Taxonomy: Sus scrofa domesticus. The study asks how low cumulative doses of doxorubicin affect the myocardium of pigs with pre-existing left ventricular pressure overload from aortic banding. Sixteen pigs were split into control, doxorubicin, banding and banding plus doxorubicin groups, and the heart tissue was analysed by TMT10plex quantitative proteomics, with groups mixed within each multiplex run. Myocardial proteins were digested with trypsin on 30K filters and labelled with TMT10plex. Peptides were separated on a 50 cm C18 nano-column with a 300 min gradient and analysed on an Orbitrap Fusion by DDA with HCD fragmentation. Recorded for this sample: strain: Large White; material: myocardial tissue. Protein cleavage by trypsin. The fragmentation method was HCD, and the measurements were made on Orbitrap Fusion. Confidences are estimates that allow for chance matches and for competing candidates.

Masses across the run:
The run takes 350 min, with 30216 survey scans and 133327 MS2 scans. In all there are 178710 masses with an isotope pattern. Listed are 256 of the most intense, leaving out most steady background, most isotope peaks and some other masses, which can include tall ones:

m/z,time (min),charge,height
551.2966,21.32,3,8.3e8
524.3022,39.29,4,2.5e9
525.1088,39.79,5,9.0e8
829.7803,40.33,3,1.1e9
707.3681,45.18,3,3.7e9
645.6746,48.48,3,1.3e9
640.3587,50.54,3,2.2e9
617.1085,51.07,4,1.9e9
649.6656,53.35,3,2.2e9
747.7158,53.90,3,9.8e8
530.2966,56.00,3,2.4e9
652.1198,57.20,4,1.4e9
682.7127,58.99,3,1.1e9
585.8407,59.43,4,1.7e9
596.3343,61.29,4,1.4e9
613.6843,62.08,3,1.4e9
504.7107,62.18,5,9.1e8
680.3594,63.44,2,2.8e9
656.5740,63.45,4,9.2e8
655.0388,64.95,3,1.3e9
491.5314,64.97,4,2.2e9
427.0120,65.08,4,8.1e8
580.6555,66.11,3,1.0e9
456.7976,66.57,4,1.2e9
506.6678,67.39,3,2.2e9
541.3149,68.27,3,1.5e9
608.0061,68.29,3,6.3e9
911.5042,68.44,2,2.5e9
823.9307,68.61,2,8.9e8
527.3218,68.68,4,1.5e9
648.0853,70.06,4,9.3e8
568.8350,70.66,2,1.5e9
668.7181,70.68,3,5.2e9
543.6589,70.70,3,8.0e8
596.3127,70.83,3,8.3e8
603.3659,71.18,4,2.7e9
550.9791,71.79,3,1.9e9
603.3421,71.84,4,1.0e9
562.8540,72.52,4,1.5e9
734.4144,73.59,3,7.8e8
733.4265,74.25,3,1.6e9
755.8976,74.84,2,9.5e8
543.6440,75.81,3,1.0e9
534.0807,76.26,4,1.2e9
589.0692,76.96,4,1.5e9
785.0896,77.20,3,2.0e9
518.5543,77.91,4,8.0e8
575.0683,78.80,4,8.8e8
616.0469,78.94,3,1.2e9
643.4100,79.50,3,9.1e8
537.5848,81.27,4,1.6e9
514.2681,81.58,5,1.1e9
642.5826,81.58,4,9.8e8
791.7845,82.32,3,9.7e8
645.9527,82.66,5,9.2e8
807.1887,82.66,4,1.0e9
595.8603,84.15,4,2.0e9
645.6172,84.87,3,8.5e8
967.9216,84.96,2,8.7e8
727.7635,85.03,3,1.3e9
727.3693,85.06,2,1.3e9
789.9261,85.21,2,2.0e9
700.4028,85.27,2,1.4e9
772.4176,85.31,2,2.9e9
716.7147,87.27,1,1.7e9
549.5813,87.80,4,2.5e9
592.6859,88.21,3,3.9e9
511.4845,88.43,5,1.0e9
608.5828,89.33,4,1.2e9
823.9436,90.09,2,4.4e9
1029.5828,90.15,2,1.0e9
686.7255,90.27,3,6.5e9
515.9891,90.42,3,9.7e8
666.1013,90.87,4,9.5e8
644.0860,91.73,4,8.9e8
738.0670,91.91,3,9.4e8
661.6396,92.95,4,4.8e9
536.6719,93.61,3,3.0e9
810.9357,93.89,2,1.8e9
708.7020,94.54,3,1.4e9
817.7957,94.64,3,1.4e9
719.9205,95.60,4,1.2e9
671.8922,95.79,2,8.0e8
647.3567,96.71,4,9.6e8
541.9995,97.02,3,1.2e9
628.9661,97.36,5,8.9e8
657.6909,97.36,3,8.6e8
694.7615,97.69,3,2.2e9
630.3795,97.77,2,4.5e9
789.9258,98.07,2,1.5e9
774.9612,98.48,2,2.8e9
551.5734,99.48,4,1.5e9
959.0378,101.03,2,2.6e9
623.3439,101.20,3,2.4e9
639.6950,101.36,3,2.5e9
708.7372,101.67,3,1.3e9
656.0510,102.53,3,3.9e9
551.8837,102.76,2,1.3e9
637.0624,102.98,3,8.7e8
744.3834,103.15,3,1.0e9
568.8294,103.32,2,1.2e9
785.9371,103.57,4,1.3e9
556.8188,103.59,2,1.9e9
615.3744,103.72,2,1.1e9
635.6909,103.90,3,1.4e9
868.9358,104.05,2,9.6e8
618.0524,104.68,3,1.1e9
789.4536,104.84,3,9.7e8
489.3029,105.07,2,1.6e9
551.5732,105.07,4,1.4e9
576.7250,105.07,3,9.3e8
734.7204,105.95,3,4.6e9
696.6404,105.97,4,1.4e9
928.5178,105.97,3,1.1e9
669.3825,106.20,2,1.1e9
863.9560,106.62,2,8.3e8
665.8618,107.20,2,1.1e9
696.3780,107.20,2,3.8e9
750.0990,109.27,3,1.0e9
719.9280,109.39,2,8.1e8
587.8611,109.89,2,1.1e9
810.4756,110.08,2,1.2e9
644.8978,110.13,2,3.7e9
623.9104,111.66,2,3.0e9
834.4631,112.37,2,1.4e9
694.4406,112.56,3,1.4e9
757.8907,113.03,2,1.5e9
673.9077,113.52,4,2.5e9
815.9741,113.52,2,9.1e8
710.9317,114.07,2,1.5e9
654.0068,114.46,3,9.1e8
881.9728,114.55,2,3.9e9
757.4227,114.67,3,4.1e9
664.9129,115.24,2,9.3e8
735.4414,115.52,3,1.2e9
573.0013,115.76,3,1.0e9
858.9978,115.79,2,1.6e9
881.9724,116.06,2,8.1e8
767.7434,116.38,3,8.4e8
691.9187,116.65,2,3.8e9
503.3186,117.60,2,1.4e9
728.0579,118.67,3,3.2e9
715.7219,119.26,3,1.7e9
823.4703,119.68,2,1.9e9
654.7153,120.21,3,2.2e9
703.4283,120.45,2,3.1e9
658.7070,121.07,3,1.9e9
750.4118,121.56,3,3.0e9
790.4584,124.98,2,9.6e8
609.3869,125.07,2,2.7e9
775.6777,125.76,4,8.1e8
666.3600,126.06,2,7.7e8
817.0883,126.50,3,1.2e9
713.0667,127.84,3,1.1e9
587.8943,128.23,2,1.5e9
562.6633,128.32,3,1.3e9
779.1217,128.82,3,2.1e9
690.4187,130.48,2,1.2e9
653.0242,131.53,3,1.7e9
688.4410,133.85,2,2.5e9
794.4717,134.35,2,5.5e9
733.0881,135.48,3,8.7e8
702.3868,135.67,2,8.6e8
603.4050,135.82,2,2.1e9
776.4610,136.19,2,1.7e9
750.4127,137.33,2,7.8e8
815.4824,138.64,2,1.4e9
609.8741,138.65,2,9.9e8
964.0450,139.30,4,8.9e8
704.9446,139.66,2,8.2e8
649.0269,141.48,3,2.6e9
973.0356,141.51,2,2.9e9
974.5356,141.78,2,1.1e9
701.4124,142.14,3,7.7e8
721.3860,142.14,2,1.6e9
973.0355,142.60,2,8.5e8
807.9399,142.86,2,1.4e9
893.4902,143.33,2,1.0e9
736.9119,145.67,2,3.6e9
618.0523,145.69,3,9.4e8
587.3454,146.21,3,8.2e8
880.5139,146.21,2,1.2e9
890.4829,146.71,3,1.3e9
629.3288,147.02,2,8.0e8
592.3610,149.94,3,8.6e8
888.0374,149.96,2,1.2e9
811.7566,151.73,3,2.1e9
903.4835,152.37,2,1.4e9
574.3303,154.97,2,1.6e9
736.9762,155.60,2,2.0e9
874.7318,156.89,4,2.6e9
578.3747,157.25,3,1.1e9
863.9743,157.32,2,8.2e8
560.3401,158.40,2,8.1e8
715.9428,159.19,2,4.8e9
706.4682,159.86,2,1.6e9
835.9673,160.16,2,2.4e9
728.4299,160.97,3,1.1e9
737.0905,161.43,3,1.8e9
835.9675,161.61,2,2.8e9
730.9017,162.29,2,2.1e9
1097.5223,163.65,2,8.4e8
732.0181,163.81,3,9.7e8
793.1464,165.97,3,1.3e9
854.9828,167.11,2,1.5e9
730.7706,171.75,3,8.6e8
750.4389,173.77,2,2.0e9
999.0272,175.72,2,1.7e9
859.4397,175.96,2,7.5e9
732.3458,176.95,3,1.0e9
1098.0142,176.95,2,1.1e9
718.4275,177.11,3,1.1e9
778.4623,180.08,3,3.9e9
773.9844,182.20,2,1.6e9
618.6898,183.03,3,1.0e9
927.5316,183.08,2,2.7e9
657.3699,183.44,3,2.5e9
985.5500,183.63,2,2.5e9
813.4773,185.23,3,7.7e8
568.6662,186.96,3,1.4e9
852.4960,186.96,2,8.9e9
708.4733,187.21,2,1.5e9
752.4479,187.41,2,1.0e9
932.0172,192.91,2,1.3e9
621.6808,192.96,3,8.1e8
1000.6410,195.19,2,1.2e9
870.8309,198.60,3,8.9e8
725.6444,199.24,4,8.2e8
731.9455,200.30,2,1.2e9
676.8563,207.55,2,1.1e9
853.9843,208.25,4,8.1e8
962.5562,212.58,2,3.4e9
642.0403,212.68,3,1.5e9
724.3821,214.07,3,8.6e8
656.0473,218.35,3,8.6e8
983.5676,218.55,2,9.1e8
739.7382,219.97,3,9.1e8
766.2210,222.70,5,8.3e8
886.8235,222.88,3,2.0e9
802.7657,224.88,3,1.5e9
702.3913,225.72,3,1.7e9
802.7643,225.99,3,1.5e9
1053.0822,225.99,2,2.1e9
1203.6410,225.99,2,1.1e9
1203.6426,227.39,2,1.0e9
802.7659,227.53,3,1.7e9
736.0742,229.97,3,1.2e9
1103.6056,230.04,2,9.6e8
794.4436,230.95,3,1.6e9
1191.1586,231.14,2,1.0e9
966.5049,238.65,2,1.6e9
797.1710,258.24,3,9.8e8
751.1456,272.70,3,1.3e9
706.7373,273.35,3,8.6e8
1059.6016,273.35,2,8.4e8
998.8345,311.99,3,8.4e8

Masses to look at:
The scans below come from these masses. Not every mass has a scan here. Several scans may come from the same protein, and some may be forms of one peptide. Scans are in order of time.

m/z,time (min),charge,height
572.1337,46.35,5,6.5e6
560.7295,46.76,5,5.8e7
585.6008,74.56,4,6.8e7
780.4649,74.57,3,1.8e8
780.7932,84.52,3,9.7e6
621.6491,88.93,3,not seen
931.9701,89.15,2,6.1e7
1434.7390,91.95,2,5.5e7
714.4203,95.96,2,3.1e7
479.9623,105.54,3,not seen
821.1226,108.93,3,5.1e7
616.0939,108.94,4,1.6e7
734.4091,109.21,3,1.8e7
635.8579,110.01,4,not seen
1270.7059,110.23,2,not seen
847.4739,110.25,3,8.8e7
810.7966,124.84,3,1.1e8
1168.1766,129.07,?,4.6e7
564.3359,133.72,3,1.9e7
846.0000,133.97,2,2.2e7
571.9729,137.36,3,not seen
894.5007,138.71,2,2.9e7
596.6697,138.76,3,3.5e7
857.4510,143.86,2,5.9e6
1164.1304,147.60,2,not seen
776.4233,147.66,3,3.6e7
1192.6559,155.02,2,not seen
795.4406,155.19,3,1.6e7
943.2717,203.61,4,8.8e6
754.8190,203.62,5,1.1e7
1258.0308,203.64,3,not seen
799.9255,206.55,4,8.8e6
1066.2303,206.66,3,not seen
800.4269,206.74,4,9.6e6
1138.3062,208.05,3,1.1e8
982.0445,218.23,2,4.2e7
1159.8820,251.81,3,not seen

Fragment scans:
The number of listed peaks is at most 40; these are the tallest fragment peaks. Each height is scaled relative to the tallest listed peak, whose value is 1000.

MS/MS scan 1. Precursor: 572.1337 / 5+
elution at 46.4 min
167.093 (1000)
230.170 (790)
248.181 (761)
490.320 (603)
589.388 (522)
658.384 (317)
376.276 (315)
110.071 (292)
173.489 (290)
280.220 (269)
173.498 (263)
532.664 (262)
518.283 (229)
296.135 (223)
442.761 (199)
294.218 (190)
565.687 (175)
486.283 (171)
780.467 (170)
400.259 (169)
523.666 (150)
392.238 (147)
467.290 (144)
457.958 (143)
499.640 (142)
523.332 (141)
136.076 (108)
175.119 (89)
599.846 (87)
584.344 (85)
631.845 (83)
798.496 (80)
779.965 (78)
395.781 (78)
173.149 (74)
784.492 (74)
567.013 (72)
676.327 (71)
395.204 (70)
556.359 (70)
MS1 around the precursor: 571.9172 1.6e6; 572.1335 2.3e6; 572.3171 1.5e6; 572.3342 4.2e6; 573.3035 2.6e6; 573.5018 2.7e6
Labelled peaks:
376.276  y1
490.320  y2
589.388  y3
392.238  y4++
442.761  y5++
294.218  b1++
400.259  b3++
467.290  b6+++
499.640  b7+++
798.496  b8++
532.664  b8+++
565.687  b9+++
658.384  b11+++
395.204  int(TH(cam)V)
110.071  imm. H
136.076  imm. Y
230.170  tag ion
First choice: (tmt)-K(tmt)PDNK(tmt)EPVVYDTH(cam)VNK(tmt), 0.90

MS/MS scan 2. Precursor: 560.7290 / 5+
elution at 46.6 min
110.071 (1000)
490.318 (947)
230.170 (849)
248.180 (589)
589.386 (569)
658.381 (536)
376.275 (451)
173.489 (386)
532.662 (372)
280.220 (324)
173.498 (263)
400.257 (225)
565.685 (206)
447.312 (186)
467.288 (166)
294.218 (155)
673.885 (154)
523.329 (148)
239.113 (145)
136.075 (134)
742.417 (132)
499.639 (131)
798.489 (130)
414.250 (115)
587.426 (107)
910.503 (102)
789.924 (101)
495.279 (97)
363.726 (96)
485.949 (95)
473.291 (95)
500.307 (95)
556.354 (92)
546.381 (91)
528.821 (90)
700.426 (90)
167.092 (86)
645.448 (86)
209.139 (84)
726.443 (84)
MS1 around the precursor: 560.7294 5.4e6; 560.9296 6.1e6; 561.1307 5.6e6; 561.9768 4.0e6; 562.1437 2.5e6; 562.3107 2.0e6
Compared with scan 1, this peptide measures about 57.02 Da lighter. Recurring here: that scan's b7+++, b8++, b8+++, b9+++, b11+++, y1, y2 and y3. Moved by the same mass, divided by the ion's charge: scan 1's y4++ to 363.726, y5++ to 414.250.
Labelled peaks:
376.275  y1
490.318  y2
589.386  y3
726.443  y4
363.726  y4++
414.250  y5++
587.426  b1
294.218  b1++
400.257  b3++
700.426  b6++
467.288  b6+++
499.639  b7+++
798.489  b8++
532.662  b8+++
565.685  b9+++
658.381  b11+++
473.291  y2-NH3
239.113  int(TH)
110.071  imm. H
136.075  imm. Y
230.170  tag ion
First choice: (tmt)-K(tmt)PDNK(tmt)EPVVYDTHVNK(tmt), 0.99

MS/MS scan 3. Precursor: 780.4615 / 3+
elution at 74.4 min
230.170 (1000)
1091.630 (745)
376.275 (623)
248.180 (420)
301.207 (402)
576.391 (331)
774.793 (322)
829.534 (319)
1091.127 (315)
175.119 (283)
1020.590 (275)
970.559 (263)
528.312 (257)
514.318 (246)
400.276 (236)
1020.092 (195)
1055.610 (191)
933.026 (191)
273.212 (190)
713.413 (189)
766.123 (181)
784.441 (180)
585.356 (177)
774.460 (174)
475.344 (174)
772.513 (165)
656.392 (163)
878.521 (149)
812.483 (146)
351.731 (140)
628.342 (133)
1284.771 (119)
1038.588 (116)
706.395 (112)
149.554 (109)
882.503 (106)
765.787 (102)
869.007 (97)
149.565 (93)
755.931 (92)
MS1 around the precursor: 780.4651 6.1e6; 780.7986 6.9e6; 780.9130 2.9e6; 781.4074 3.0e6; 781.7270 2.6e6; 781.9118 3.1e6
Labelled peaks:
376.275  y1
475.344  y2
576.391  y3
772.513  y5
829.534  y6
1284.771  y11
970.559  y18++
1020.092  y19++
301.207  b1
400.276  b2
514.318  b3
585.356  b4
656.392  b5
713.413  b6
812.483  b7
1055.610  b9
528.312  b9++
706.395  b13++
755.931  b14++
784.441  b15++
882.503  b17++
933.026  b18++
869.007  y16-H2O++
1038.588  b9-NH3
273.212  a1
774.460  precursor-H2O+++
774.793  precursor-NH3+++
230.170  tag ion
1020.590  y19++ M+1
First choice: (tmt)-AVNAAGVSRPSATVGPVTVK(tmt), 0.99

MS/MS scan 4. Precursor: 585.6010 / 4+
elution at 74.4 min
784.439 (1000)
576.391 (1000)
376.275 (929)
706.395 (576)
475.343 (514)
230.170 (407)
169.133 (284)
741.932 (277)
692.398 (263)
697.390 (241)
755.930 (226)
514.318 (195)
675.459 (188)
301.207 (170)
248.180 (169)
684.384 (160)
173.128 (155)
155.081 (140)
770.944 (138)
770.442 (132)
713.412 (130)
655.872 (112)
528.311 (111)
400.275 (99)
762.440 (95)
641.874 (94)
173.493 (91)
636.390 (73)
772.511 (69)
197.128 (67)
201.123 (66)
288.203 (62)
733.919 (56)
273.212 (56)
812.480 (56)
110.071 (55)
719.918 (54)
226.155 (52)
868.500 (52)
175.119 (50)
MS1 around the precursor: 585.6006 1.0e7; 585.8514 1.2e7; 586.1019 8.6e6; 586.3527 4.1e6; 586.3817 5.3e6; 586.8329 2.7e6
The same neutral mass as scan 3, at another charge and at about the same time. Recurring here: that scan's b9++, b13++, b14++, b15++, y1, y2, y3 and y5.
Labelled peaks:
376.275  y1
475.343  y2
576.391  y3
675.459  y4
772.511  y5
301.207  b1
400.275  b2
514.318  b3
713.412  b6
812.480  b7
528.311  b9++
655.872  b12++
706.395  b13++
755.930  b14++
784.439  b15++
697.390  b13-H2O++
273.212  a1
155.081  int(GP)
169.133  int(PV-CO)
173.128  int(TV-CO)
197.128  int(PV)
201.123  int(TV)
230.170  tag ion
First choice: (tmt)-AVNAAGVSRPSATVGPVTVK(tmt), 0.99

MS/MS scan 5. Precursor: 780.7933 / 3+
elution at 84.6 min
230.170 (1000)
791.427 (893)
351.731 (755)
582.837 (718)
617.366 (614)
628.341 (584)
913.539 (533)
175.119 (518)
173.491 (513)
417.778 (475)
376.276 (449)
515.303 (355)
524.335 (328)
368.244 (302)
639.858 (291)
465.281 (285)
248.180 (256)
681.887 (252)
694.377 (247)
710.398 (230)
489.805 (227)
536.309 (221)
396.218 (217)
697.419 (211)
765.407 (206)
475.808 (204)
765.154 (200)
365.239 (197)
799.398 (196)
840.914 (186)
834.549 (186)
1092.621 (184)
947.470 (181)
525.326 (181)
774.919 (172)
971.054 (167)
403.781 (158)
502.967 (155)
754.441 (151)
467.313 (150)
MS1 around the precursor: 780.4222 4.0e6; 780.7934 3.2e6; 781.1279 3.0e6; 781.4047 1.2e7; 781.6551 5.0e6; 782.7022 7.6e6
Labelled peaks: -
First choice: unassigned

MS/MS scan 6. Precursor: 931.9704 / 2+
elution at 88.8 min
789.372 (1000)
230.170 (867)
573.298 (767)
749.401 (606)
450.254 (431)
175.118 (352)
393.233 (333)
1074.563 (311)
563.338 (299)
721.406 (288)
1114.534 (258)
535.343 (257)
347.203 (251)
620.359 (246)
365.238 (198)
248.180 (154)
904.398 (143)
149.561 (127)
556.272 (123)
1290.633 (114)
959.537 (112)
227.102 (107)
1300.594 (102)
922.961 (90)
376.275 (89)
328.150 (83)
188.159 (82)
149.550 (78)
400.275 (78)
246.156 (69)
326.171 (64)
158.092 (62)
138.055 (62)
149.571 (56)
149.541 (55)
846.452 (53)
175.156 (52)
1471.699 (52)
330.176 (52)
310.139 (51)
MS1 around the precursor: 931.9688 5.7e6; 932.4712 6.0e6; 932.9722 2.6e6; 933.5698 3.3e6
Labelled peaks:
175.118  y1
246.156  y2
347.203  y3
573.298  y5
789.372  y7
904.398  y8
1114.534  y10
1300.594  y12
393.233  b1
450.254  b2
563.338  b3
620.359  b4
749.401  b5
846.452  b6
959.537  b7
1074.563  b8
1290.633  b10
158.092  y1-NH3
330.176  y3-NH3
556.272  y5-NH3
365.238  a1
535.343  a3
721.406  a5
922.961  precursor-H2O++
227.102  int(EP)
310.139  int(PET-H2O)
326.171  int(PLD)
328.150  int(PET)
230.170  tag ion
First choice: (tmt)-YGIGEPLDSEPETAR, 0.99

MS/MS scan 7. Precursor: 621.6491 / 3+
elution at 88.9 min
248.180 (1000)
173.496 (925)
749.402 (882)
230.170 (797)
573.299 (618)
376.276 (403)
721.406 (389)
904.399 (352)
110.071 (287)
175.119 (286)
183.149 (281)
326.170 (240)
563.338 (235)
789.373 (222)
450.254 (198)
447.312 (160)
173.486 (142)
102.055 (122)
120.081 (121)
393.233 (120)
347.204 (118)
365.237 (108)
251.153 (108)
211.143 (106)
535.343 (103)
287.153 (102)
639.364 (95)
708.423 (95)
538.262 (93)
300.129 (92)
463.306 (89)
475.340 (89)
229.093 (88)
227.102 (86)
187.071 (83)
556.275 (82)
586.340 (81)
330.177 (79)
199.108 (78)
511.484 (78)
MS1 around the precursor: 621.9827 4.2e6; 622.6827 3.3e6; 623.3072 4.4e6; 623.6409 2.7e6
Same neutral mass as scan 6, in a different charge state and at about the same time. Shared peaks include that scan's b2, b3, b5, y1, y3, y5, y7 and y8.
Labelled peaks:
175.119  y1
347.204  y3
573.299  y5
287.153  y5++
789.373  y7
904.399  y8
393.233  b1
450.254  b2
563.338  b3
749.402  b5
330.177  y3-NH3
556.275  y5-NH3
365.237  a1
535.343  a3
721.406  a5
326.170  int(PLD)
102.055  imm. E
230.170  tag ion
First choice: (tmt)-YGIGEPLDSEPETAR, 0.99

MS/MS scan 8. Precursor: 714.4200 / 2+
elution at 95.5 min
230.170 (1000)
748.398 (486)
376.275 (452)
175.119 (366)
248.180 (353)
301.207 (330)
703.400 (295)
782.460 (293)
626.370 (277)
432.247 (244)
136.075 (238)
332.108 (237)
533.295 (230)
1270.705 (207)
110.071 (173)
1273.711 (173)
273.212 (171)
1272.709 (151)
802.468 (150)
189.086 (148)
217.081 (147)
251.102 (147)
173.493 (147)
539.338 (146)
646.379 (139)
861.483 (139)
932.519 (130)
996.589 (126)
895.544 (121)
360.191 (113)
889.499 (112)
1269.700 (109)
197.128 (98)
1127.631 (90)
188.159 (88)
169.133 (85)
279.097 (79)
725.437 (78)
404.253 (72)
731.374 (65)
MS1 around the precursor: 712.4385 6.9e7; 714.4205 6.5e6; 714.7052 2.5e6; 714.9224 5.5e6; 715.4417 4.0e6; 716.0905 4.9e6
Labelled peaks:
376.275  y1
539.338  y2
626.370  y3
725.437  y4
782.460  y5
895.544  y6
996.589  y7
1127.631  y8
301.207  b1
432.247  b2
533.295  b3
646.379  b4
703.400  b5
802.468  b6
889.499  b7
273.212  a1
404.253  a2
251.102  int(SY)
136.075  imm. Y
230.170  tag ion
First choice: (tmt)-AMTLGVSYK(tmt), 0.99

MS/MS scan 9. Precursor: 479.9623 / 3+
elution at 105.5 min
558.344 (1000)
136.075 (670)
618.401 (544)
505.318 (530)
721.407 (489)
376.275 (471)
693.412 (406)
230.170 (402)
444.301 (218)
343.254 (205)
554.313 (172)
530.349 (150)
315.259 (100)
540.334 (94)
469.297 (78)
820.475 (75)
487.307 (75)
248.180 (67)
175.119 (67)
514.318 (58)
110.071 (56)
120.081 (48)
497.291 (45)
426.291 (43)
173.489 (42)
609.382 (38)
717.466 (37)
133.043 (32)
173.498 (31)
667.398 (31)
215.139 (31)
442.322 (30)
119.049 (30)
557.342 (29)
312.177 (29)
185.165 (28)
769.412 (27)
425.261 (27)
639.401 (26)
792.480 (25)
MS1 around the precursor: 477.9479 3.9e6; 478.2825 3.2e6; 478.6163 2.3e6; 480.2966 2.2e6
Labelled peaks:
376.275  y1
505.318  y2
618.401  y3
717.466  y4
343.254  b1
444.301  b2
558.344  b3
721.407  b4
820.475  b5
487.307  y2-H2O
426.291  b2-H2O
540.334  b3-H2O
315.259  a1
530.349  a3
693.412  a4
792.480  a5
136.075  imm. Y
230.170  tag ion
First choice: (tmt)-ITNYVIEK(tmt), 0.99

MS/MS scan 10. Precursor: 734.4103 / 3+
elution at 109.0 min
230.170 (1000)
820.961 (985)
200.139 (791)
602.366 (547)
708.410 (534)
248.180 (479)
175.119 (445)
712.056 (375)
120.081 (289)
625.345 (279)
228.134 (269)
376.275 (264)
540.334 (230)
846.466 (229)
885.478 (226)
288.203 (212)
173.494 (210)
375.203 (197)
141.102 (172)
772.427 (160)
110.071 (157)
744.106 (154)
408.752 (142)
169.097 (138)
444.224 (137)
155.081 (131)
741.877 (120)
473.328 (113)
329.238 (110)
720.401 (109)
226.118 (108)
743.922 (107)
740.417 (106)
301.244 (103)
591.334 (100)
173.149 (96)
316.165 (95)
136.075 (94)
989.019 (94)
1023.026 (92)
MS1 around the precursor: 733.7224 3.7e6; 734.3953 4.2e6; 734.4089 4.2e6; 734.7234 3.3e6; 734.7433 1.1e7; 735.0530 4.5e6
Labelled peaks:
175.119  y1
846.466  y8
602.366  y9++
708.410  y11++
743.922  y12++
820.961  y14++
228.134  b2
375.203  b3
444.224  b4-H2O
200.139  a2
141.102  int(AP-CO)
155.081  int(PG)
169.097  int(AP)
226.118  int(PGA)
120.081  imm. F
230.170  tag ion
First choice: NLFSVPGAPDK(tmt)PTVSSVTR, 0.99

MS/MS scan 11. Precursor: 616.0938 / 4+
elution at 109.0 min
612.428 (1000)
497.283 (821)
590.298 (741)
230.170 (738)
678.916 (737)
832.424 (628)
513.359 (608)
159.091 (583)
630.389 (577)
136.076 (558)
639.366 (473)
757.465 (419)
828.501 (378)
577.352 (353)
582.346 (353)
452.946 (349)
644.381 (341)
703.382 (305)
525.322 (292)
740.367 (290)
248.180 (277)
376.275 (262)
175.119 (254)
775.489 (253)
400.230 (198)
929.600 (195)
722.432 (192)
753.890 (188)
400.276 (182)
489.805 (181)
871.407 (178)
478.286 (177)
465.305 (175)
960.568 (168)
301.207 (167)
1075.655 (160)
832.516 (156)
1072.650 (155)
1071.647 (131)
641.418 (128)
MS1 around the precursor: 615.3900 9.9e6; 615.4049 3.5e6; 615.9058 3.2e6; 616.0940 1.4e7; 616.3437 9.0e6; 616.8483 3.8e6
Labelled peaks:
376.275  y1
577.352  y4
525.322  y6++
630.389  y8++
678.916  y9++
452.946  y9+++
722.432  y10++
590.298  b4
703.382  b5
832.424  b6
159.091  imm. W
230.170  tag ion
First choice: (tmt)-SSADLEWSPPLK(tmt)DGGSK(tmt), 0.99

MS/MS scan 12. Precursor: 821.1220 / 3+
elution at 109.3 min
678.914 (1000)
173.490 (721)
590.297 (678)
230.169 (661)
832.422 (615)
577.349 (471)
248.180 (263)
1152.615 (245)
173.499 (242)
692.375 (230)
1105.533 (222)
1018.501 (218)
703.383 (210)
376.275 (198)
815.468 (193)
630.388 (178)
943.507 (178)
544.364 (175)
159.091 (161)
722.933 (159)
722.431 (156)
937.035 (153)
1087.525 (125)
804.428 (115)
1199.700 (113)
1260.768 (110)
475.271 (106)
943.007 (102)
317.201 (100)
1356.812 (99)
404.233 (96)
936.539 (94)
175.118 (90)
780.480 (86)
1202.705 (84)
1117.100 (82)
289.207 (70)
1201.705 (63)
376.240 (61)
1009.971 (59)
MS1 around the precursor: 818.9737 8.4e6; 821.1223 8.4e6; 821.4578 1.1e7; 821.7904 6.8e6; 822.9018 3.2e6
The same neutral mass as scan 11, in a different charge state and at about the same time. Recurring here: scan 11's b4, b5, b6, y1, y4, y8++, y9++ and y10++.
Labelled peaks:
376.275  y1
577.349  y4
692.375  y5
630.388  y8++
1356.812  y9
678.914  y9++
722.431  y10++
815.468  y11++
936.539  y13++
317.201  b1
404.233  b2
475.271  b3
590.297  b4
703.383  b5
832.422  b6
1018.501  b7
1105.533  b8
943.007  b13++
1087.525  b8-H2O
289.207  a1
376.240  a2
804.428  a6
780.480  int(PPLK(tmt)D)
159.091  imm. W
230.169  tag ion
722.933  y10++ M+1
937.035  y13++ M+1
943.507  b13++ M+1
First choice: (tmt)-SSADLEWSPPLK(tmt)DGGSK(tmt), 0.99

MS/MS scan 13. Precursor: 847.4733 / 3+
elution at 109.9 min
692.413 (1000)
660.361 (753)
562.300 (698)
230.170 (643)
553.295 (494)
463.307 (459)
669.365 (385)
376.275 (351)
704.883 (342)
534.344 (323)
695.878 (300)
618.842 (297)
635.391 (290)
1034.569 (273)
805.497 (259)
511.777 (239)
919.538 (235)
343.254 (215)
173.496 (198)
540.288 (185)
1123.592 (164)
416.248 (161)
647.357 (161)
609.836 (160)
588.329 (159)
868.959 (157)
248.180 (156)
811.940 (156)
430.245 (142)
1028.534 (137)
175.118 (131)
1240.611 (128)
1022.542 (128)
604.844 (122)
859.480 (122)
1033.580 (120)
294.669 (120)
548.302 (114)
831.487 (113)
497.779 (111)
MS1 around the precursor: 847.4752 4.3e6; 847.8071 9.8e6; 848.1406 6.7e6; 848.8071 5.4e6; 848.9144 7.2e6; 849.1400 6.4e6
Labelled peaks:
376.275  y1
463.307  y2
534.344  y3
635.391  y4
692.413  y5
805.497  y6
919.538  y7
1033.580  y8
588.329  b3
294.669  b3++
859.480  b6
430.245  b6++
1022.542  b7
511.777  b7++
1123.592  b8
562.300  b8++
618.842  b9++
669.365  b10++
704.883  b11++
553.295  b8-H2O++
609.836  b9-H2O++
660.361  b10-H2O++
695.878  b11-H2O++
831.487  a6
230.170  tag ion
First choice: (tmt)-RSDTGLYTITAVNNLGTASK(tmt), 0.99

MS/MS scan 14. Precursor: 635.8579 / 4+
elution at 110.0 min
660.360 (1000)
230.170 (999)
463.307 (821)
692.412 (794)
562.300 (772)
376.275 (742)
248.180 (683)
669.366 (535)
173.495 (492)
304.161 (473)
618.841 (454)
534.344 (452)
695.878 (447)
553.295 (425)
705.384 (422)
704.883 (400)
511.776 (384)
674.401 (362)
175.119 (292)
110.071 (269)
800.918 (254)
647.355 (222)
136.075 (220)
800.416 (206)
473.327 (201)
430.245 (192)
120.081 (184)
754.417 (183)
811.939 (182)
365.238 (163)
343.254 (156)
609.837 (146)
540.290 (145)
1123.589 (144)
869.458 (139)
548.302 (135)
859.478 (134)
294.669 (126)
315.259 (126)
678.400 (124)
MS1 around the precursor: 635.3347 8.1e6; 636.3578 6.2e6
The same neutral mass as scan 13, in a different charge state and at about the same time. Shared peaks include scan 13's b8++, b9++, b10++, b11++, y1, y2, y3 and y5.
Labelled peaks:
376.275  y1
463.307  y2
534.344  y3
692.412  y5
294.669  b3++
859.478  b6
430.245  b6++
511.776  b7++
1123.589  b8
562.300  b8++
618.841  b9++
669.366  b10++
704.883  b11++
754.417  b12++
674.401  y5-H2O
553.295  b8-H2O++
609.837  b9-H2O++
660.360  b10-H2O++
695.878  b11-H2O++
136.075  imm. Y
230.170  tag ion
705.384  b11++ M+1
First choice: (tmt)-RSDTGLYTITAVNNLGTASK(tmt), 0.99

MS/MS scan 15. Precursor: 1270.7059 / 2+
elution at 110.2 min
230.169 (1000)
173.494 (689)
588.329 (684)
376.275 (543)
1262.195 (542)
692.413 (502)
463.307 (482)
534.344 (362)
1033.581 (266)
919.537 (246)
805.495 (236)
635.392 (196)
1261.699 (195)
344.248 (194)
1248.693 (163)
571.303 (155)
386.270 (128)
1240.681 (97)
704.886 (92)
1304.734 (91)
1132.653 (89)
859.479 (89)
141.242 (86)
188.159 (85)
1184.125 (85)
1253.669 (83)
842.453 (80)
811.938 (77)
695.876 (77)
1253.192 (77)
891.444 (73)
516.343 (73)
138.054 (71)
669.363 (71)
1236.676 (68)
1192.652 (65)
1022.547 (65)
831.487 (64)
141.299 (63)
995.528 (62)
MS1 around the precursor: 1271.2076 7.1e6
Same neutral mass as scan 13, in a different charge state and at about the same time. Recurring here: that scan's y1, y2, y3, y4, y5, y6, y7 and y8.
Labelled peaks:
376.275  y1
463.307  y2
534.344  y3
635.392  y4
692.413  y5
805.495  y6
919.537  y7
1033.581  y8
1132.653  y9
1304.734  y11
386.270  b1
588.329  b3
859.479  b6
1022.547  b7
1236.676  b9
669.363  b10++
704.886  b11++
571.303  b3-NH3
842.453  b6-NH3
695.876  b11-H2O++
995.528  b17-NH3++
831.487  a6
1261.699  precursor-H2O++
1262.195  precursor-NH3++
230.169  tag ion
First choice: (tmt)-RSDTGLYTITAVNNLGTASK(tmt), 0.99

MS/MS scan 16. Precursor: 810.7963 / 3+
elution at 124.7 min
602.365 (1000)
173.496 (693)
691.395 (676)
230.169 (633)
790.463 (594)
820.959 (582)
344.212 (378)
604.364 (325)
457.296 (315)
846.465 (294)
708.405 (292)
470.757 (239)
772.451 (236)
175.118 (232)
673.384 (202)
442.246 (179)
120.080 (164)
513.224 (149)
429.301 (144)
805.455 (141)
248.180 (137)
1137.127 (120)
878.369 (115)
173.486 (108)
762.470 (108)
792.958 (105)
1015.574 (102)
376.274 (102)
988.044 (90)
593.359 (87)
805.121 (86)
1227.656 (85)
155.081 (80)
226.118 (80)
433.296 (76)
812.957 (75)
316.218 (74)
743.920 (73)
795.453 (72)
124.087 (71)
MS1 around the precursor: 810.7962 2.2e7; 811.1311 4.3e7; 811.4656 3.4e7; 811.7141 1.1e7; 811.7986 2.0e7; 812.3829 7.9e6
Relative to scan 10, this peptide measures about 229.16 Da heavier. Recurring here: scan 10's y1, y8, y9++, y11++, y12++ and y14++. Shifted by that mass: scan 10's b2 to 457.296, b3 to 604.364.
Labelled peaks:
175.118  y1
846.465  y8
602.365  y9++
708.405  y11++
743.920  y12++
820.959  y14++
344.212  b1
457.296  b2
604.364  b3
691.395  b4
790.463  b5
1015.574  b8
1227.656  b10
792.958  b11++
593.359  y9-H2O++
673.384  b4-H2O
772.451  b5-H2O
316.218  a1
429.301  a2
762.470  a5
805.121  precursor-NH3+++
155.081  int(PG)
226.118  int(PGA)
795.453  int(PGAPDK(tmt))
120.080  imm. F
230.169  tag ion
805.455  precursor-NH3+++ M+1
First choice: (tmt)-NLFSVPGAPDK(tmt)PTVSSVTR, 0.99

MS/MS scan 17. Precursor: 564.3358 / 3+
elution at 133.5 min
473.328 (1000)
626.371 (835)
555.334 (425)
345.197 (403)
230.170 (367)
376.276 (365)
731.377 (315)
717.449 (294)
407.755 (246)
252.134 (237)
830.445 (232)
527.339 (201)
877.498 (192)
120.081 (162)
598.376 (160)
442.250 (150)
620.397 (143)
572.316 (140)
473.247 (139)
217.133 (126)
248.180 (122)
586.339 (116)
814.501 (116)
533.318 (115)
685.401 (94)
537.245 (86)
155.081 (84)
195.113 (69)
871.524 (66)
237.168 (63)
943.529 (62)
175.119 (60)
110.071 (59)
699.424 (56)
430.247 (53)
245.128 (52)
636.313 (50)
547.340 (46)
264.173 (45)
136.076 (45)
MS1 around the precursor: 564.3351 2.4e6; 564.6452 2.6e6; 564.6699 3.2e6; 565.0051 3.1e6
Labelled peaks:
376.276  y1
473.328  y2
237.168  y2++
620.397  y3
717.449  y4
814.501  y5
407.755  y5++
871.524  y6
533.318  y8++
345.197  b1
442.250  b2
555.334  b3
626.371  b4
877.498  b7
527.339  a3
598.376  a4
155.081  int(PG)
195.113  int(PP)
217.133  int(PF-CO)
245.128  int(PF)
252.134  int(PPG)
120.081  imm. F
230.170  tag ion
First choice: (tmt)-DPIAPPGPPFPK(tmt), 0.99

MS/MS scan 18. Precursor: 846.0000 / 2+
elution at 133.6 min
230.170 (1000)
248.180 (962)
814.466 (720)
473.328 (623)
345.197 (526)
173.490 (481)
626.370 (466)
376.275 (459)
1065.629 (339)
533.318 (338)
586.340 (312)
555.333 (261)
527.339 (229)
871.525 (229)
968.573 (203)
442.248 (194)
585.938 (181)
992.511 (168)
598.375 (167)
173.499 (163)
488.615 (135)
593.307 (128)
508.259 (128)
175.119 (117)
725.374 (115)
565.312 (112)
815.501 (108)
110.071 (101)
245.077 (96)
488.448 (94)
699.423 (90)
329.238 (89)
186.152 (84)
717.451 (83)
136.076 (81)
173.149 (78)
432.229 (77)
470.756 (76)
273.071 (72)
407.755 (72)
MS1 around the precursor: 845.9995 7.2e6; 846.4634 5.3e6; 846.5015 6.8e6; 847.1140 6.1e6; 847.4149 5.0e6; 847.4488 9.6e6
The same neutral mass as scan 17, in a different charge state and at about the same time. The peaks in common include scan 17's b2, b3, b4, y1, y2, y4, y6 and y8++.
Labelled peaks:
376.275  y1
473.328  y2
717.451  y4
871.525  y6
968.573  y7
1065.629  y8
533.318  y8++
345.197  b1
442.248  b2
555.333  b3
626.370  b4
527.339  a3
598.375  a4
593.307  int(PPGPPF)
230.170  tag ion
First choice: (tmt)-DPIAPPGPPFPK(tmt), 0.99

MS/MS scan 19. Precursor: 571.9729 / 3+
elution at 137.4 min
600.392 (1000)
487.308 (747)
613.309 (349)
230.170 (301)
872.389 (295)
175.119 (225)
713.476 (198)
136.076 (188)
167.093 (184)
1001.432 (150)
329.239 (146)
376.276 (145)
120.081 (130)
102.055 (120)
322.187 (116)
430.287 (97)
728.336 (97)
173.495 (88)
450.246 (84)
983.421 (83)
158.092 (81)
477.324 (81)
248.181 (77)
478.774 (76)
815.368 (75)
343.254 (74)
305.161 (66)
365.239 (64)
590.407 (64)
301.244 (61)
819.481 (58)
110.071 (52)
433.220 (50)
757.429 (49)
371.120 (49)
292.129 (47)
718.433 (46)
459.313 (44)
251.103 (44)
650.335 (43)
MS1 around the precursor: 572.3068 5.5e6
Labelled peaks:
175.119  y1
322.187  y2
450.246  y3
613.309  y4
728.336  y5
815.368  y6
872.389  y7
1001.432  y8
329.239  b1
430.287  b2
487.308  b3
600.392  b4
713.476  b5
158.092  y1-NH3
305.161  y2-NH3
433.220  y3-NH3
983.421  y8-H2O
301.244  a1
459.313  a3
292.129  int(YQ)
102.055  imm. E
120.081  imm. F
136.076  imm. Y
230.170  tag ion
First choice: (tmt)-VTGLIEGSDYQFR, 0.99

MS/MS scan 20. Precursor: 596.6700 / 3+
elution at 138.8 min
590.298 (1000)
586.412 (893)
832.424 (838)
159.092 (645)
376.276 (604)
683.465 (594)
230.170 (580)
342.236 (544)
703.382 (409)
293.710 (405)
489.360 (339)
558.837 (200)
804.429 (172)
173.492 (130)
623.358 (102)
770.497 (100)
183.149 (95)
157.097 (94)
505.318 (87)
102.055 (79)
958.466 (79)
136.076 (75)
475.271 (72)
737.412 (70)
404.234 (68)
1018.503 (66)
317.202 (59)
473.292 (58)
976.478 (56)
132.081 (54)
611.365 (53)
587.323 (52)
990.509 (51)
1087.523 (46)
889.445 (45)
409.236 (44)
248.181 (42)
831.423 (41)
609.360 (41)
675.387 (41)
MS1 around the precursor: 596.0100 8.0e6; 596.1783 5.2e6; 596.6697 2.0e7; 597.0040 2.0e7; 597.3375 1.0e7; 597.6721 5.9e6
Compared with scan 12, this peptide measures about 673.36 Da lighter. The peaks in common include scan 12's b1, b2, b3, b4, b5, b6, b7 and y1. Moved by the same mass, divided by the ion's charge: scan 12's y8++ to 293.710 (y3++ here), y9 to 683.465 (y4 here), y9++ to 342.236 (y4++ here).
Labelled peaks:
376.276  y1
489.360  y2
586.412  y3
293.710  y3++
683.465  y4
342.236  y4++
770.497  y5
317.202  b1
404.234  b2
475.271  b3
590.298  b4
703.382  b5
832.424  b6
1018.503  b7
1087.523  b8-H2O
675.387  a5
804.429  a6
990.509  a7
102.055  imm. E
159.092  imm. W
230.170  tag ion
First choice: (tmt)-SSADLEWSPPLK(tmt), 0.99

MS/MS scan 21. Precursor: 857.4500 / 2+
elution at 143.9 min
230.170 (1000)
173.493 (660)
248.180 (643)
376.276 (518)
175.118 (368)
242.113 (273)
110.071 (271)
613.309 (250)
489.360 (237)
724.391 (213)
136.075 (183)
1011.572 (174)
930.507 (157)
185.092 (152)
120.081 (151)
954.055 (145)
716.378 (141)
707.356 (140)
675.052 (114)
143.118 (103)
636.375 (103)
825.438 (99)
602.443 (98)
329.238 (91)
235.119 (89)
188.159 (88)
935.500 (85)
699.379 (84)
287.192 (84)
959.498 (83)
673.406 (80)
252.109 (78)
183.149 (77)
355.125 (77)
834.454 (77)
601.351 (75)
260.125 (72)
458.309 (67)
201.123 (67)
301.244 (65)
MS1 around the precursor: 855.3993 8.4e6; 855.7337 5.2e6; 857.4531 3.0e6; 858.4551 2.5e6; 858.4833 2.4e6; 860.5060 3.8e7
The same neutral mass as scan 19, in a different charge state, but 7 min later. The peaks in common include that scan's b1, y1 and y4.
Labelled peaks:
175.118  y1
613.309  y4
329.238  b1
301.244  a1
120.081  imm. F
136.075  imm. Y
230.170  tag ion
First choice: (tmt)-VTGLIEGSDYQFR, 0.90

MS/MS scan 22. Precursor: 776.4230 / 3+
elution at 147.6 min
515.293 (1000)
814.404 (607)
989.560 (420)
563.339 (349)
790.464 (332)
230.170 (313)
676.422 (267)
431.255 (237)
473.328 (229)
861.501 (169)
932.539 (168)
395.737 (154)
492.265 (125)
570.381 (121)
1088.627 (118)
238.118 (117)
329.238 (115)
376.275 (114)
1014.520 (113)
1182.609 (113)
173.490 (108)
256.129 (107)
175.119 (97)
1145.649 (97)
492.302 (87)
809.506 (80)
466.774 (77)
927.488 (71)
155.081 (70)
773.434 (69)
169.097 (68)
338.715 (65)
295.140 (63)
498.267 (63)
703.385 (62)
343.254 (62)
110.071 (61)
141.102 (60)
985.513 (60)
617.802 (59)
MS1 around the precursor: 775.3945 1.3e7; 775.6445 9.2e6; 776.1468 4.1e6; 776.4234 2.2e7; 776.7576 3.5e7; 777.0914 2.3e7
Labelled peaks:
175.119  y1
515.293  y5
814.404  y8
927.488  y9
1014.520  y10
1182.609  y12
329.238  b1
492.302  b2
563.339  b3
676.422  b4
790.464  b5
861.501  b6
932.539  b7
989.560  b8
1088.627  b9
1145.649  b10
498.267  y5-NH3
773.434  b5-NH3
141.102  int(PA-CO)
155.081  int(GP)
169.097  int(PA)
238.118  int(PAS-H2O)
256.129  int(PAS)
230.170  tag ion
First choice: (tmt)-VYAINAAGVGPASLPSDPATAR, 0.99

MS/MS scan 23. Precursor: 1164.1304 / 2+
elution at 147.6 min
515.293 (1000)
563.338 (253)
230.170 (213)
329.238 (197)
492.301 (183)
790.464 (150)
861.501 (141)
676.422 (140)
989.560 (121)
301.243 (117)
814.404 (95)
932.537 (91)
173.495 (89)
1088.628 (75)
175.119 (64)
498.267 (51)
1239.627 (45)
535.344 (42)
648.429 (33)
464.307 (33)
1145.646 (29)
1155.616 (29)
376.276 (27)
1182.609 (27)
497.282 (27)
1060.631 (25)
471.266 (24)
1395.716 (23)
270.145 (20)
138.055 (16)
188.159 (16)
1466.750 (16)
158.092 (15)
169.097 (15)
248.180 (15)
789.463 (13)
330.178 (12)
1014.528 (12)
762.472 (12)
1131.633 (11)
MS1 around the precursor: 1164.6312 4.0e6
The same neutral mass as scan 22, at another charge and at about the same time. Shared peaks include scan 22's b8, b9, b10, y1, y5, y8, y10 and y12.
Labelled peaks:
175.119  y1
515.293  y5
814.404  y8
1014.528  y10
1182.609  y12
1239.627  y13
1395.716  y15
1466.750  y16
329.238  b1
492.301  b2
563.338  b3
676.422  b4
790.464  b5
861.501  b6
932.537  b7
989.560  b8
1088.628  b9
1145.646  b10
158.092  y1-NH3
330.178  y3-NH3
497.282  y5-H2O
498.267  y5-NH3
301.243  a1
464.307  a2
535.344  a3
648.429  a4
762.472  a5
1060.631  a9
1155.616  precursor-NH3++
169.097  int(PA)
270.145  int(PAT)
230.170  tag ion
First choice: (tmt)-VYAINAAGVGPASLPSDPATAR, 0.99

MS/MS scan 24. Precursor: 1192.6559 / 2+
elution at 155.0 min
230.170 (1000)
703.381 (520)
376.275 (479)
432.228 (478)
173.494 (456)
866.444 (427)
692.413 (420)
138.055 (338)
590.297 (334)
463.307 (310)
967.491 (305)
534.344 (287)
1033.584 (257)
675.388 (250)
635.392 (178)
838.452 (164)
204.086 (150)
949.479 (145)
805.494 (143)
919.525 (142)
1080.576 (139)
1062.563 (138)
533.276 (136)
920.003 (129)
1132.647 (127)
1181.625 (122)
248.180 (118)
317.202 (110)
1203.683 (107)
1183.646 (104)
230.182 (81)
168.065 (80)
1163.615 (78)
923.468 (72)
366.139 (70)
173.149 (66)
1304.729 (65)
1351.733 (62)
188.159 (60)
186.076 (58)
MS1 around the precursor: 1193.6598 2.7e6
Relative to scan 15, this peptide measures about 156.10 Da lighter. Shared peaks include that scan's y2, y3, y4, y5, y6, y8, y9 and y11. Shifted by that mass: scan 15's b3 to 432.228 (b2 here), b6 to 703.381 (b5 here), b7 to 866.444 (b6 here), b9 to 1080.576 (b8 here).
Labelled peaks:
376.275  y1
463.307  y2
534.344  y3
635.392  y4
692.413  y5
805.494  y6
1033.584  y8
1132.647  y9
1203.683  y10
1304.729  y11
317.202  b1
432.228  b2
533.276  b3
590.297  b4
703.381  b5
866.444  b6
967.491  b7
1080.576  b8
1181.625  b9
1351.733  b11
675.388  y5-NH3
949.479  b7-H2O
1062.563  b8-H2O
1163.615  b9-H2O
838.452  a6
1183.646  precursor-H2O++
230.170  tag ion
First choice: (tmt)-SDTGLYTITAVNNLGTASK(tmt), 0.99

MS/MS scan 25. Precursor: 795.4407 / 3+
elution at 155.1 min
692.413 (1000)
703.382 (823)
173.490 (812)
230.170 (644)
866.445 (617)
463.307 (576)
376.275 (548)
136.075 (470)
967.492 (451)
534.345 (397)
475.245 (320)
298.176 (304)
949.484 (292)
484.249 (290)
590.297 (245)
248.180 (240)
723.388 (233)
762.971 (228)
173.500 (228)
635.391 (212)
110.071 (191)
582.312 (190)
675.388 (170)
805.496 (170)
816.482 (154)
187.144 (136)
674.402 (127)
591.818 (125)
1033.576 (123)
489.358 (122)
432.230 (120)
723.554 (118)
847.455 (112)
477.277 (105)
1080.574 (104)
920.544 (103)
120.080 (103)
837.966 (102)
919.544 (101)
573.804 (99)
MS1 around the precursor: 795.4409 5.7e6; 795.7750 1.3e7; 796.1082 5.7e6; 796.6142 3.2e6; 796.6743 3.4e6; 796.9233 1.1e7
The same neutral mass as scan 24, in a different charge state and at about the same time. Shared peaks include that scan's b8, y1, y2, y3, y4, y5, y6 and y8.
Labelled peaks:
376.275  y1
463.307  y2
534.345  y3
635.391  y4
692.413  y5
805.496  y6
919.544  y7
1033.576  y8
432.230  b2
590.297  b4
703.382  b5
866.445  b6
967.492  b7
1080.574  b8
674.402  y5-H2O
675.388  y5-NH3
949.484  b7-H2O
136.075  imm. Y
230.170  tag ion
920.544  y7 M+1
First choice: (tmt)-SDTGLYTITAVNNLGTASK(tmt), 0.99

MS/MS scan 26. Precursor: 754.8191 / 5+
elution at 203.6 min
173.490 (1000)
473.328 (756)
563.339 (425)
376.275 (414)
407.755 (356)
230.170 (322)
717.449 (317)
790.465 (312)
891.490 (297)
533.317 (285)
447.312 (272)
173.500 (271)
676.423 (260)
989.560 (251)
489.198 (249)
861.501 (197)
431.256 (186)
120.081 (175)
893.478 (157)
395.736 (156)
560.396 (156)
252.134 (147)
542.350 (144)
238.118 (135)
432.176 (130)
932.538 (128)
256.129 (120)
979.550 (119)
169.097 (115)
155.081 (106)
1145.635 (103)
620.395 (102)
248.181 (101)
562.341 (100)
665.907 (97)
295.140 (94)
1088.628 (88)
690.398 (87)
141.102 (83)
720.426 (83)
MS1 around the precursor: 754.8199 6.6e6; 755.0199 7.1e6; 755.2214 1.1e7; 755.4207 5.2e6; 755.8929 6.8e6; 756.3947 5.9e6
Compared with scan 22, the neutral mass is about 1442.81 Da heavier. Recurring here: scan 22's b3, b4, b5, b6, b7, b8 and b9.
Labelled peaks:
376.275  y1
473.328  y2
620.395  y3
717.449  y4
407.755  y5++
533.317  y8++
979.550  y17++
563.339  b3
676.423  b4
790.465  b5
861.501  b6
932.538  b7
989.560  b8
1088.628  b9
141.102  int(PA-CO)
155.081  int(GP)
169.097  int(PA)
238.118  int(PAS-H2O)
252.134  int(PPG)
256.129  int(PAS)
120.081  imm. F
230.170  tag ion
First choice: (tmt)-VYAINAAGVGPASLPSDPATARDPIAPPGPPFPK(tmt), 0.90

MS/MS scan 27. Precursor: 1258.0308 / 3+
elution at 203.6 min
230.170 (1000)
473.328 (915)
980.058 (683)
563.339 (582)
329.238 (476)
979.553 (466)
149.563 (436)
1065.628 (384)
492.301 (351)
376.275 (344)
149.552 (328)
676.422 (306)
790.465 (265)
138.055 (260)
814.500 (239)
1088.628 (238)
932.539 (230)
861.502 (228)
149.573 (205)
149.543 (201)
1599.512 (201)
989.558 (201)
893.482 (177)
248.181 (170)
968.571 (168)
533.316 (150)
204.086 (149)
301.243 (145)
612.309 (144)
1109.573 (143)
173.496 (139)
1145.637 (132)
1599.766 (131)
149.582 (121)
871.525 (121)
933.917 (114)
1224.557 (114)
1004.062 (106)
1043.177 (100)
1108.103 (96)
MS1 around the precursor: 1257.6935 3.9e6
Labelled peaks:
376.275  y1
473.328  y2
814.500  y5
871.525  y6
968.571  y7
1065.628  y8
533.316  y8++
979.553  y17++
329.238  b1
492.301  b2
563.339  b3
676.422  b4
790.465  b5
861.502  b6
932.539  b7
989.558  b8
1088.628  b9
301.243  a1
612.309  int(PATARD)
230.170  tag ion
980.058  y17++ M+1
First choice: (tmt)-VYAINAAGVGPASLPSDPATARDPIAPPGPPFPK(tmt) with an M+2 precursor, 0.99

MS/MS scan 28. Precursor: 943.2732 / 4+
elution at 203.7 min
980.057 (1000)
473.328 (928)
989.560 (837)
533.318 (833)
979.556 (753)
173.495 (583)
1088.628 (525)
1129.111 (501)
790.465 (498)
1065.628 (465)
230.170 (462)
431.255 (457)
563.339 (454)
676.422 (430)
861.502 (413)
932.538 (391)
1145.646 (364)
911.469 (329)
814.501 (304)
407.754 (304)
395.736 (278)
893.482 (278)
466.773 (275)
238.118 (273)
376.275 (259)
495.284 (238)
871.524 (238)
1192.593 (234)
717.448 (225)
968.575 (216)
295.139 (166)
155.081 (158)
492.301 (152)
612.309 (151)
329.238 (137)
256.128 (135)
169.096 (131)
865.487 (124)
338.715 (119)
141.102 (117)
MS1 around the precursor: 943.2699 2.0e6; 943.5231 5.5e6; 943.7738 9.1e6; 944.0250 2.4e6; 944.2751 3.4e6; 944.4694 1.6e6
Same neutral mass as scan 26, at another charge and at about the same time. Shared peaks include that scan's b8, b9, y1, y2, y4, y5++, y8++ and y17++.
Labelled peaks:
376.275  y1
473.328  y2
717.448  y4
814.501  y5
407.754  y5++
871.524  y6
968.575  y7
1065.628  y8
533.318  y8++
979.556  y17++
1129.111  y20++
329.238  b1
492.301  b2
563.339  b3
676.422  b4
790.465  b5
861.502  b6
932.538  b7
989.560  b8
1088.628  b9
1145.646  b10
141.102  int(PA-CO)
155.081  int(GP)
169.096  int(PA)
238.118  int(PAS-H2O)
256.128  int(PAS)
612.309  int(PATARD)
230.170  tag ion
980.057  y17++ M+1
First choice: (tmt)-VYAINAAGVGPASLPSDPATARDPIAPPGPPFPK(tmt), 0.99

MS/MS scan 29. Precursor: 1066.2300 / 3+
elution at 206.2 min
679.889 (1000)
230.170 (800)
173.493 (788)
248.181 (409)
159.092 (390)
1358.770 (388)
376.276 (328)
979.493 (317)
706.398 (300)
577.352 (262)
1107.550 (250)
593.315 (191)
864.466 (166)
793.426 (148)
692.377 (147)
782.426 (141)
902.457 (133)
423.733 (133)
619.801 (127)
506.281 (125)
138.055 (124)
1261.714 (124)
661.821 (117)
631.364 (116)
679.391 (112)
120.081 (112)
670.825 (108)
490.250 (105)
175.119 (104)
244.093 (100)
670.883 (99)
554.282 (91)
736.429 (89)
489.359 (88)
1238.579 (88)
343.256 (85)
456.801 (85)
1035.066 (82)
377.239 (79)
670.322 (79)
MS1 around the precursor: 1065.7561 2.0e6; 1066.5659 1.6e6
Labelled peaks:
376.276  y1
577.352  y4
692.377  y5
1261.714  y8
631.364  y8++
1358.770  y9
679.889  y9++
736.429  y10++
377.239  b1
506.281  b2
593.315  b3
706.398  b4
793.426  b5
864.466  b6
979.493  b7
1107.550  b8
670.883  y9-H2O++
244.093  int(DQ)
782.426  int(PPK(tmt)DD)
120.081  imm. F
159.092  imm. W
230.170  tag ion
First choice: (tmt)-FESISADQMTLSWLPPK(tmt)DDGGSK(tmt), 0.99

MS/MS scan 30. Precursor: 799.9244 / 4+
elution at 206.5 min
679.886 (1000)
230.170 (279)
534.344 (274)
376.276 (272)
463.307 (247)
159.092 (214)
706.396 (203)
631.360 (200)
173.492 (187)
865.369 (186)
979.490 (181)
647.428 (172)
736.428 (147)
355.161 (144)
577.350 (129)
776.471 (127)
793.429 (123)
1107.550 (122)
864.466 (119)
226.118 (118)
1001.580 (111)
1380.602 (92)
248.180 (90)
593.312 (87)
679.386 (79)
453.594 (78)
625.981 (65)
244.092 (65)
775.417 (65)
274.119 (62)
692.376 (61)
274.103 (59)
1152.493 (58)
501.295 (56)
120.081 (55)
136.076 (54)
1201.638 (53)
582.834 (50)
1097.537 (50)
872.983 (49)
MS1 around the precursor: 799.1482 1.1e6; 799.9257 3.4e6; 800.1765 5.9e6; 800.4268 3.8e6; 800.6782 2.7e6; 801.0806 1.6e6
The same neutral mass as scan 29, at another charge and at about the same time. Shared peaks include scan 29's b7, b8, y1, y4, y5, y8++, y9++ and y10++.
Labelled peaks:
376.276  y1
463.307  y2
577.350  y4
692.376  y5
582.834  y7++
631.360  y8++
679.886  y9++
453.594  y9+++
736.428  y10++
872.983  y12++
593.312  b3
706.396  b4
793.429  b5
864.466  b6
979.490  b7
1107.550  b8
775.417  b5-H2O
244.092  int(DQ)
274.103  int(SAD)
274.119  int(SW)
120.081  imm. F
159.092  imm. W
230.170  tag ion
First choice: (tmt)-FESISADQMTLSWLPPK(tmt)DDGGSK(tmt), 0.99

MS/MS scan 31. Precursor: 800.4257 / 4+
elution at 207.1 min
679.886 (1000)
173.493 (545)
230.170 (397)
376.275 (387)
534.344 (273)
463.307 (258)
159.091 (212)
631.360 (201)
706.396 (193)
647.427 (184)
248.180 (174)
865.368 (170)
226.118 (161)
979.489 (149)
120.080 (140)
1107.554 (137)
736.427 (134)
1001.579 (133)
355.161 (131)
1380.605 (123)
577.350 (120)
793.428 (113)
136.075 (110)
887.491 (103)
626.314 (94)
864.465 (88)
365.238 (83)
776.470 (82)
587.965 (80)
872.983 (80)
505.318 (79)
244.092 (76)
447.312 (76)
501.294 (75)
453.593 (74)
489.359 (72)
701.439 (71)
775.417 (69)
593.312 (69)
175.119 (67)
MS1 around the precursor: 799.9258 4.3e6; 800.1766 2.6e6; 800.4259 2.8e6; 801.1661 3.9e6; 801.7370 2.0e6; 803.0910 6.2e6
Labelled peaks:
376.275  y1
463.307  y2
577.350  y4
631.360  y8++
679.886  y9++
453.593  y9+++
736.427  y10++
872.983  y12++
593.312  b3
706.396  b4
793.428  b5
864.465  b6
979.489  b7
1107.554  b8
775.417  b5-H2O
244.092  int(DQ)
120.080  imm. F
159.091  imm. W
230.170  tag ion
First choice: (tmt)-FESISADQMTLSWLPPK(tmt)DDGGSK(tmt) with an M+2 precursor, 0.99

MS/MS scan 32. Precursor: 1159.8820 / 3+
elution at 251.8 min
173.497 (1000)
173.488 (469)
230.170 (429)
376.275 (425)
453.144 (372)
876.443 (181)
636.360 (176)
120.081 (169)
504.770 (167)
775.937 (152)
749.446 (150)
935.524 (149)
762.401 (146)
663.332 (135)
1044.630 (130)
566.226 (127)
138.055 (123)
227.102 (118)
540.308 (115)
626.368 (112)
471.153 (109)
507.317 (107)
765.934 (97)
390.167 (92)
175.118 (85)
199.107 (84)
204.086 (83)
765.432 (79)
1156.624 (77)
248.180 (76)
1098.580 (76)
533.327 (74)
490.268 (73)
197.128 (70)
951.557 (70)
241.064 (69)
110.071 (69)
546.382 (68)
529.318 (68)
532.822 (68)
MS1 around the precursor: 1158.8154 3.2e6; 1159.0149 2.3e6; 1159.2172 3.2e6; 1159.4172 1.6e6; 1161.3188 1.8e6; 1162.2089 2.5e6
Labelled peaks:
376.275  y1
507.317  y2
636.360  y3
749.446  y4
935.524  y5
1098.580  y6
663.332  b4
762.401  b5
876.443  b6
390.167  int(PEY)
230.170  tag ion
First choice: (tmt)-NSMTVNWEEPEYDGGSPVTGYWLEMK(tmt), 0.90

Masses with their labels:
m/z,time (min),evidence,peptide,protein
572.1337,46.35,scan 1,(tmt)-K(tmt)PDNK(tmt)EPVVYDTH(cam)VNK(tmt),Titin (A0A8D1CN76)
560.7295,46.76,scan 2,(tmt)-K(tmt)PDNK(tmt)EPVVYDTHVNK(tmt),Titin (A0A8D1CN76)
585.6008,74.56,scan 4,(tmt)-AVNAAGVSRPSATVGPVTVK(tmt),Titin (A0A8D1CN76)
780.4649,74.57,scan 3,(tmt)-AVNAAGVSRPSATVGPVTVK(tmt),Titin (A0A8D1CN76)
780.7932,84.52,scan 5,no label,-
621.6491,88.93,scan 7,(tmt)-YGIGEPLDSEPETAR,Titin (A0A8D1CN76)
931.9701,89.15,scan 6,(tmt)-YGIGEPLDSEPETAR,Titin (A0A8D1CN76)
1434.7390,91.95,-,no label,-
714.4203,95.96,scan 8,(tmt)-AMTLGVSYK(tmt),Titin (A0A8D1CN76)
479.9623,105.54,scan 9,(tmt)-ITNYVIEK(tmt),Titin (A0A8D1CN76)
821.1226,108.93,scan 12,(tmt)-SSADLEWSPPLK(tmt)DGGSK(tmt),Titin (A0A8D1CN76)
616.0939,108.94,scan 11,(tmt)-SSADLEWSPPLK(tmt)DGGSK(tmt),Titin (A0A8D1CN76)
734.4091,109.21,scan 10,NLFSVPGAPDK(tmt)PTVSSVTR,Titin (A0A8D1CN76)
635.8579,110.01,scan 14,(tmt)-RSDTGLYTITAVNNLGTASK(tmt),Titin (A0A8D1CN76)
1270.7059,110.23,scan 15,(tmt)-RSDTGLYTITAVNNLGTASK(tmt),Titin (A0A8D1CN76)
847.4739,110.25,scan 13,(tmt)-RSDTGLYTITAVNNLGTASK(tmt),Titin (A0A8D1CN76)
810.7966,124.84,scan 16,(tmt)-NLFSVPGAPDK(tmt)PTVSSVTR,Titin (A0A8D1CN76)
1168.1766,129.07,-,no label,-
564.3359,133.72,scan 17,(tmt)-DPIAPPGPPFPK(tmt),Titin (A0A8D1CN76)
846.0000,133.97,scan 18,(tmt)-DPIAPPGPPFPK(tmt),Titin (A0A8D1CN76)
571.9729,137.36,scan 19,(tmt)-VTGLIEGSDYQFR,Titin (A0A8D1CN76)
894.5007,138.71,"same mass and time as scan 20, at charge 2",(tmt)-SSADLEWSPPLK(tmt),Titin (A0A8D1CN76)
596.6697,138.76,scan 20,(tmt)-SSADLEWSPPLK(tmt),Titin (A0A8D1CN76)
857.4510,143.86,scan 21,(tmt)-VTGLIEGSDYQFR,Titin (A0A8D1CN76)
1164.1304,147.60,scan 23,(tmt)-VYAINAAGVGPASLPSDPATAR,Titin (A0A8D1CN76)
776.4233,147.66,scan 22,(tmt)-VYAINAAGVGPASLPSDPATAR,Titin (A0A8D1CN76)
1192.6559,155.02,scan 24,(tmt)-SDTGLYTITAVNNLGTASK(tmt),Titin (A0A8D1CN76)
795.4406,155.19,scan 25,(tmt)-SDTGLYTITAVNNLGTASK(tmt),Titin (A0A8D1CN76)
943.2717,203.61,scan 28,(tmt)-VYAINAAGVGPASLPSDPATARDPIAPPGPPFPK(tmt),Titin (A0A8D1CN76)
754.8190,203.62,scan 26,(tmt)-VYAINAAGVGPASLPSDPATARDPIAPPGPPFPK(tmt),Titin (A0A8D1CN76)
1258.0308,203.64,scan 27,(tmt)-VYAINAAGVGPASLPSDPATARDPIAPPGPPFPK(tmt) with an M+2 precursor,Titin (A0A8D1CN76)
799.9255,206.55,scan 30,(tmt)-FESISADQMTLSWLPPK(tmt)DDGGSK(tmt),Titin (A0A8D1CN76)
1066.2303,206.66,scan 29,(tmt)-FESISADQMTLSWLPPK(tmt)DDGGSK(tmt),Titin (A0A8D1CN76)
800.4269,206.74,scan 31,(tmt)-FESISADQMTLSWLPPK(tmt)DDGGSK(tmt) with an M+2 precursor,Titin (A0A8D1CN76)
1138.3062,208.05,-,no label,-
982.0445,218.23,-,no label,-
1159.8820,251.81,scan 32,(tmt)-NSMTVNWEEPEYDGGSPVTGYWLEMK(tmt),Titin (A0A8D1CN76)

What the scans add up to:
- Scans 1, 2, 3, 4, 6, 7, 8, 9, 10, 11, 12, 13, 14, 15, 16, 17, 18, 19, 20, 21, 22, 23, 24, 25, 26, 27, 28, 29, 30, 31 and 32: 16 peptides of Titin (A0A8D1CN76). These scans cover residues 9690-9709, 9754-9769, 9785-9804, 9823-9853, 9894-9953, 9970-10025 and 10032-10048 of its 27023 residues.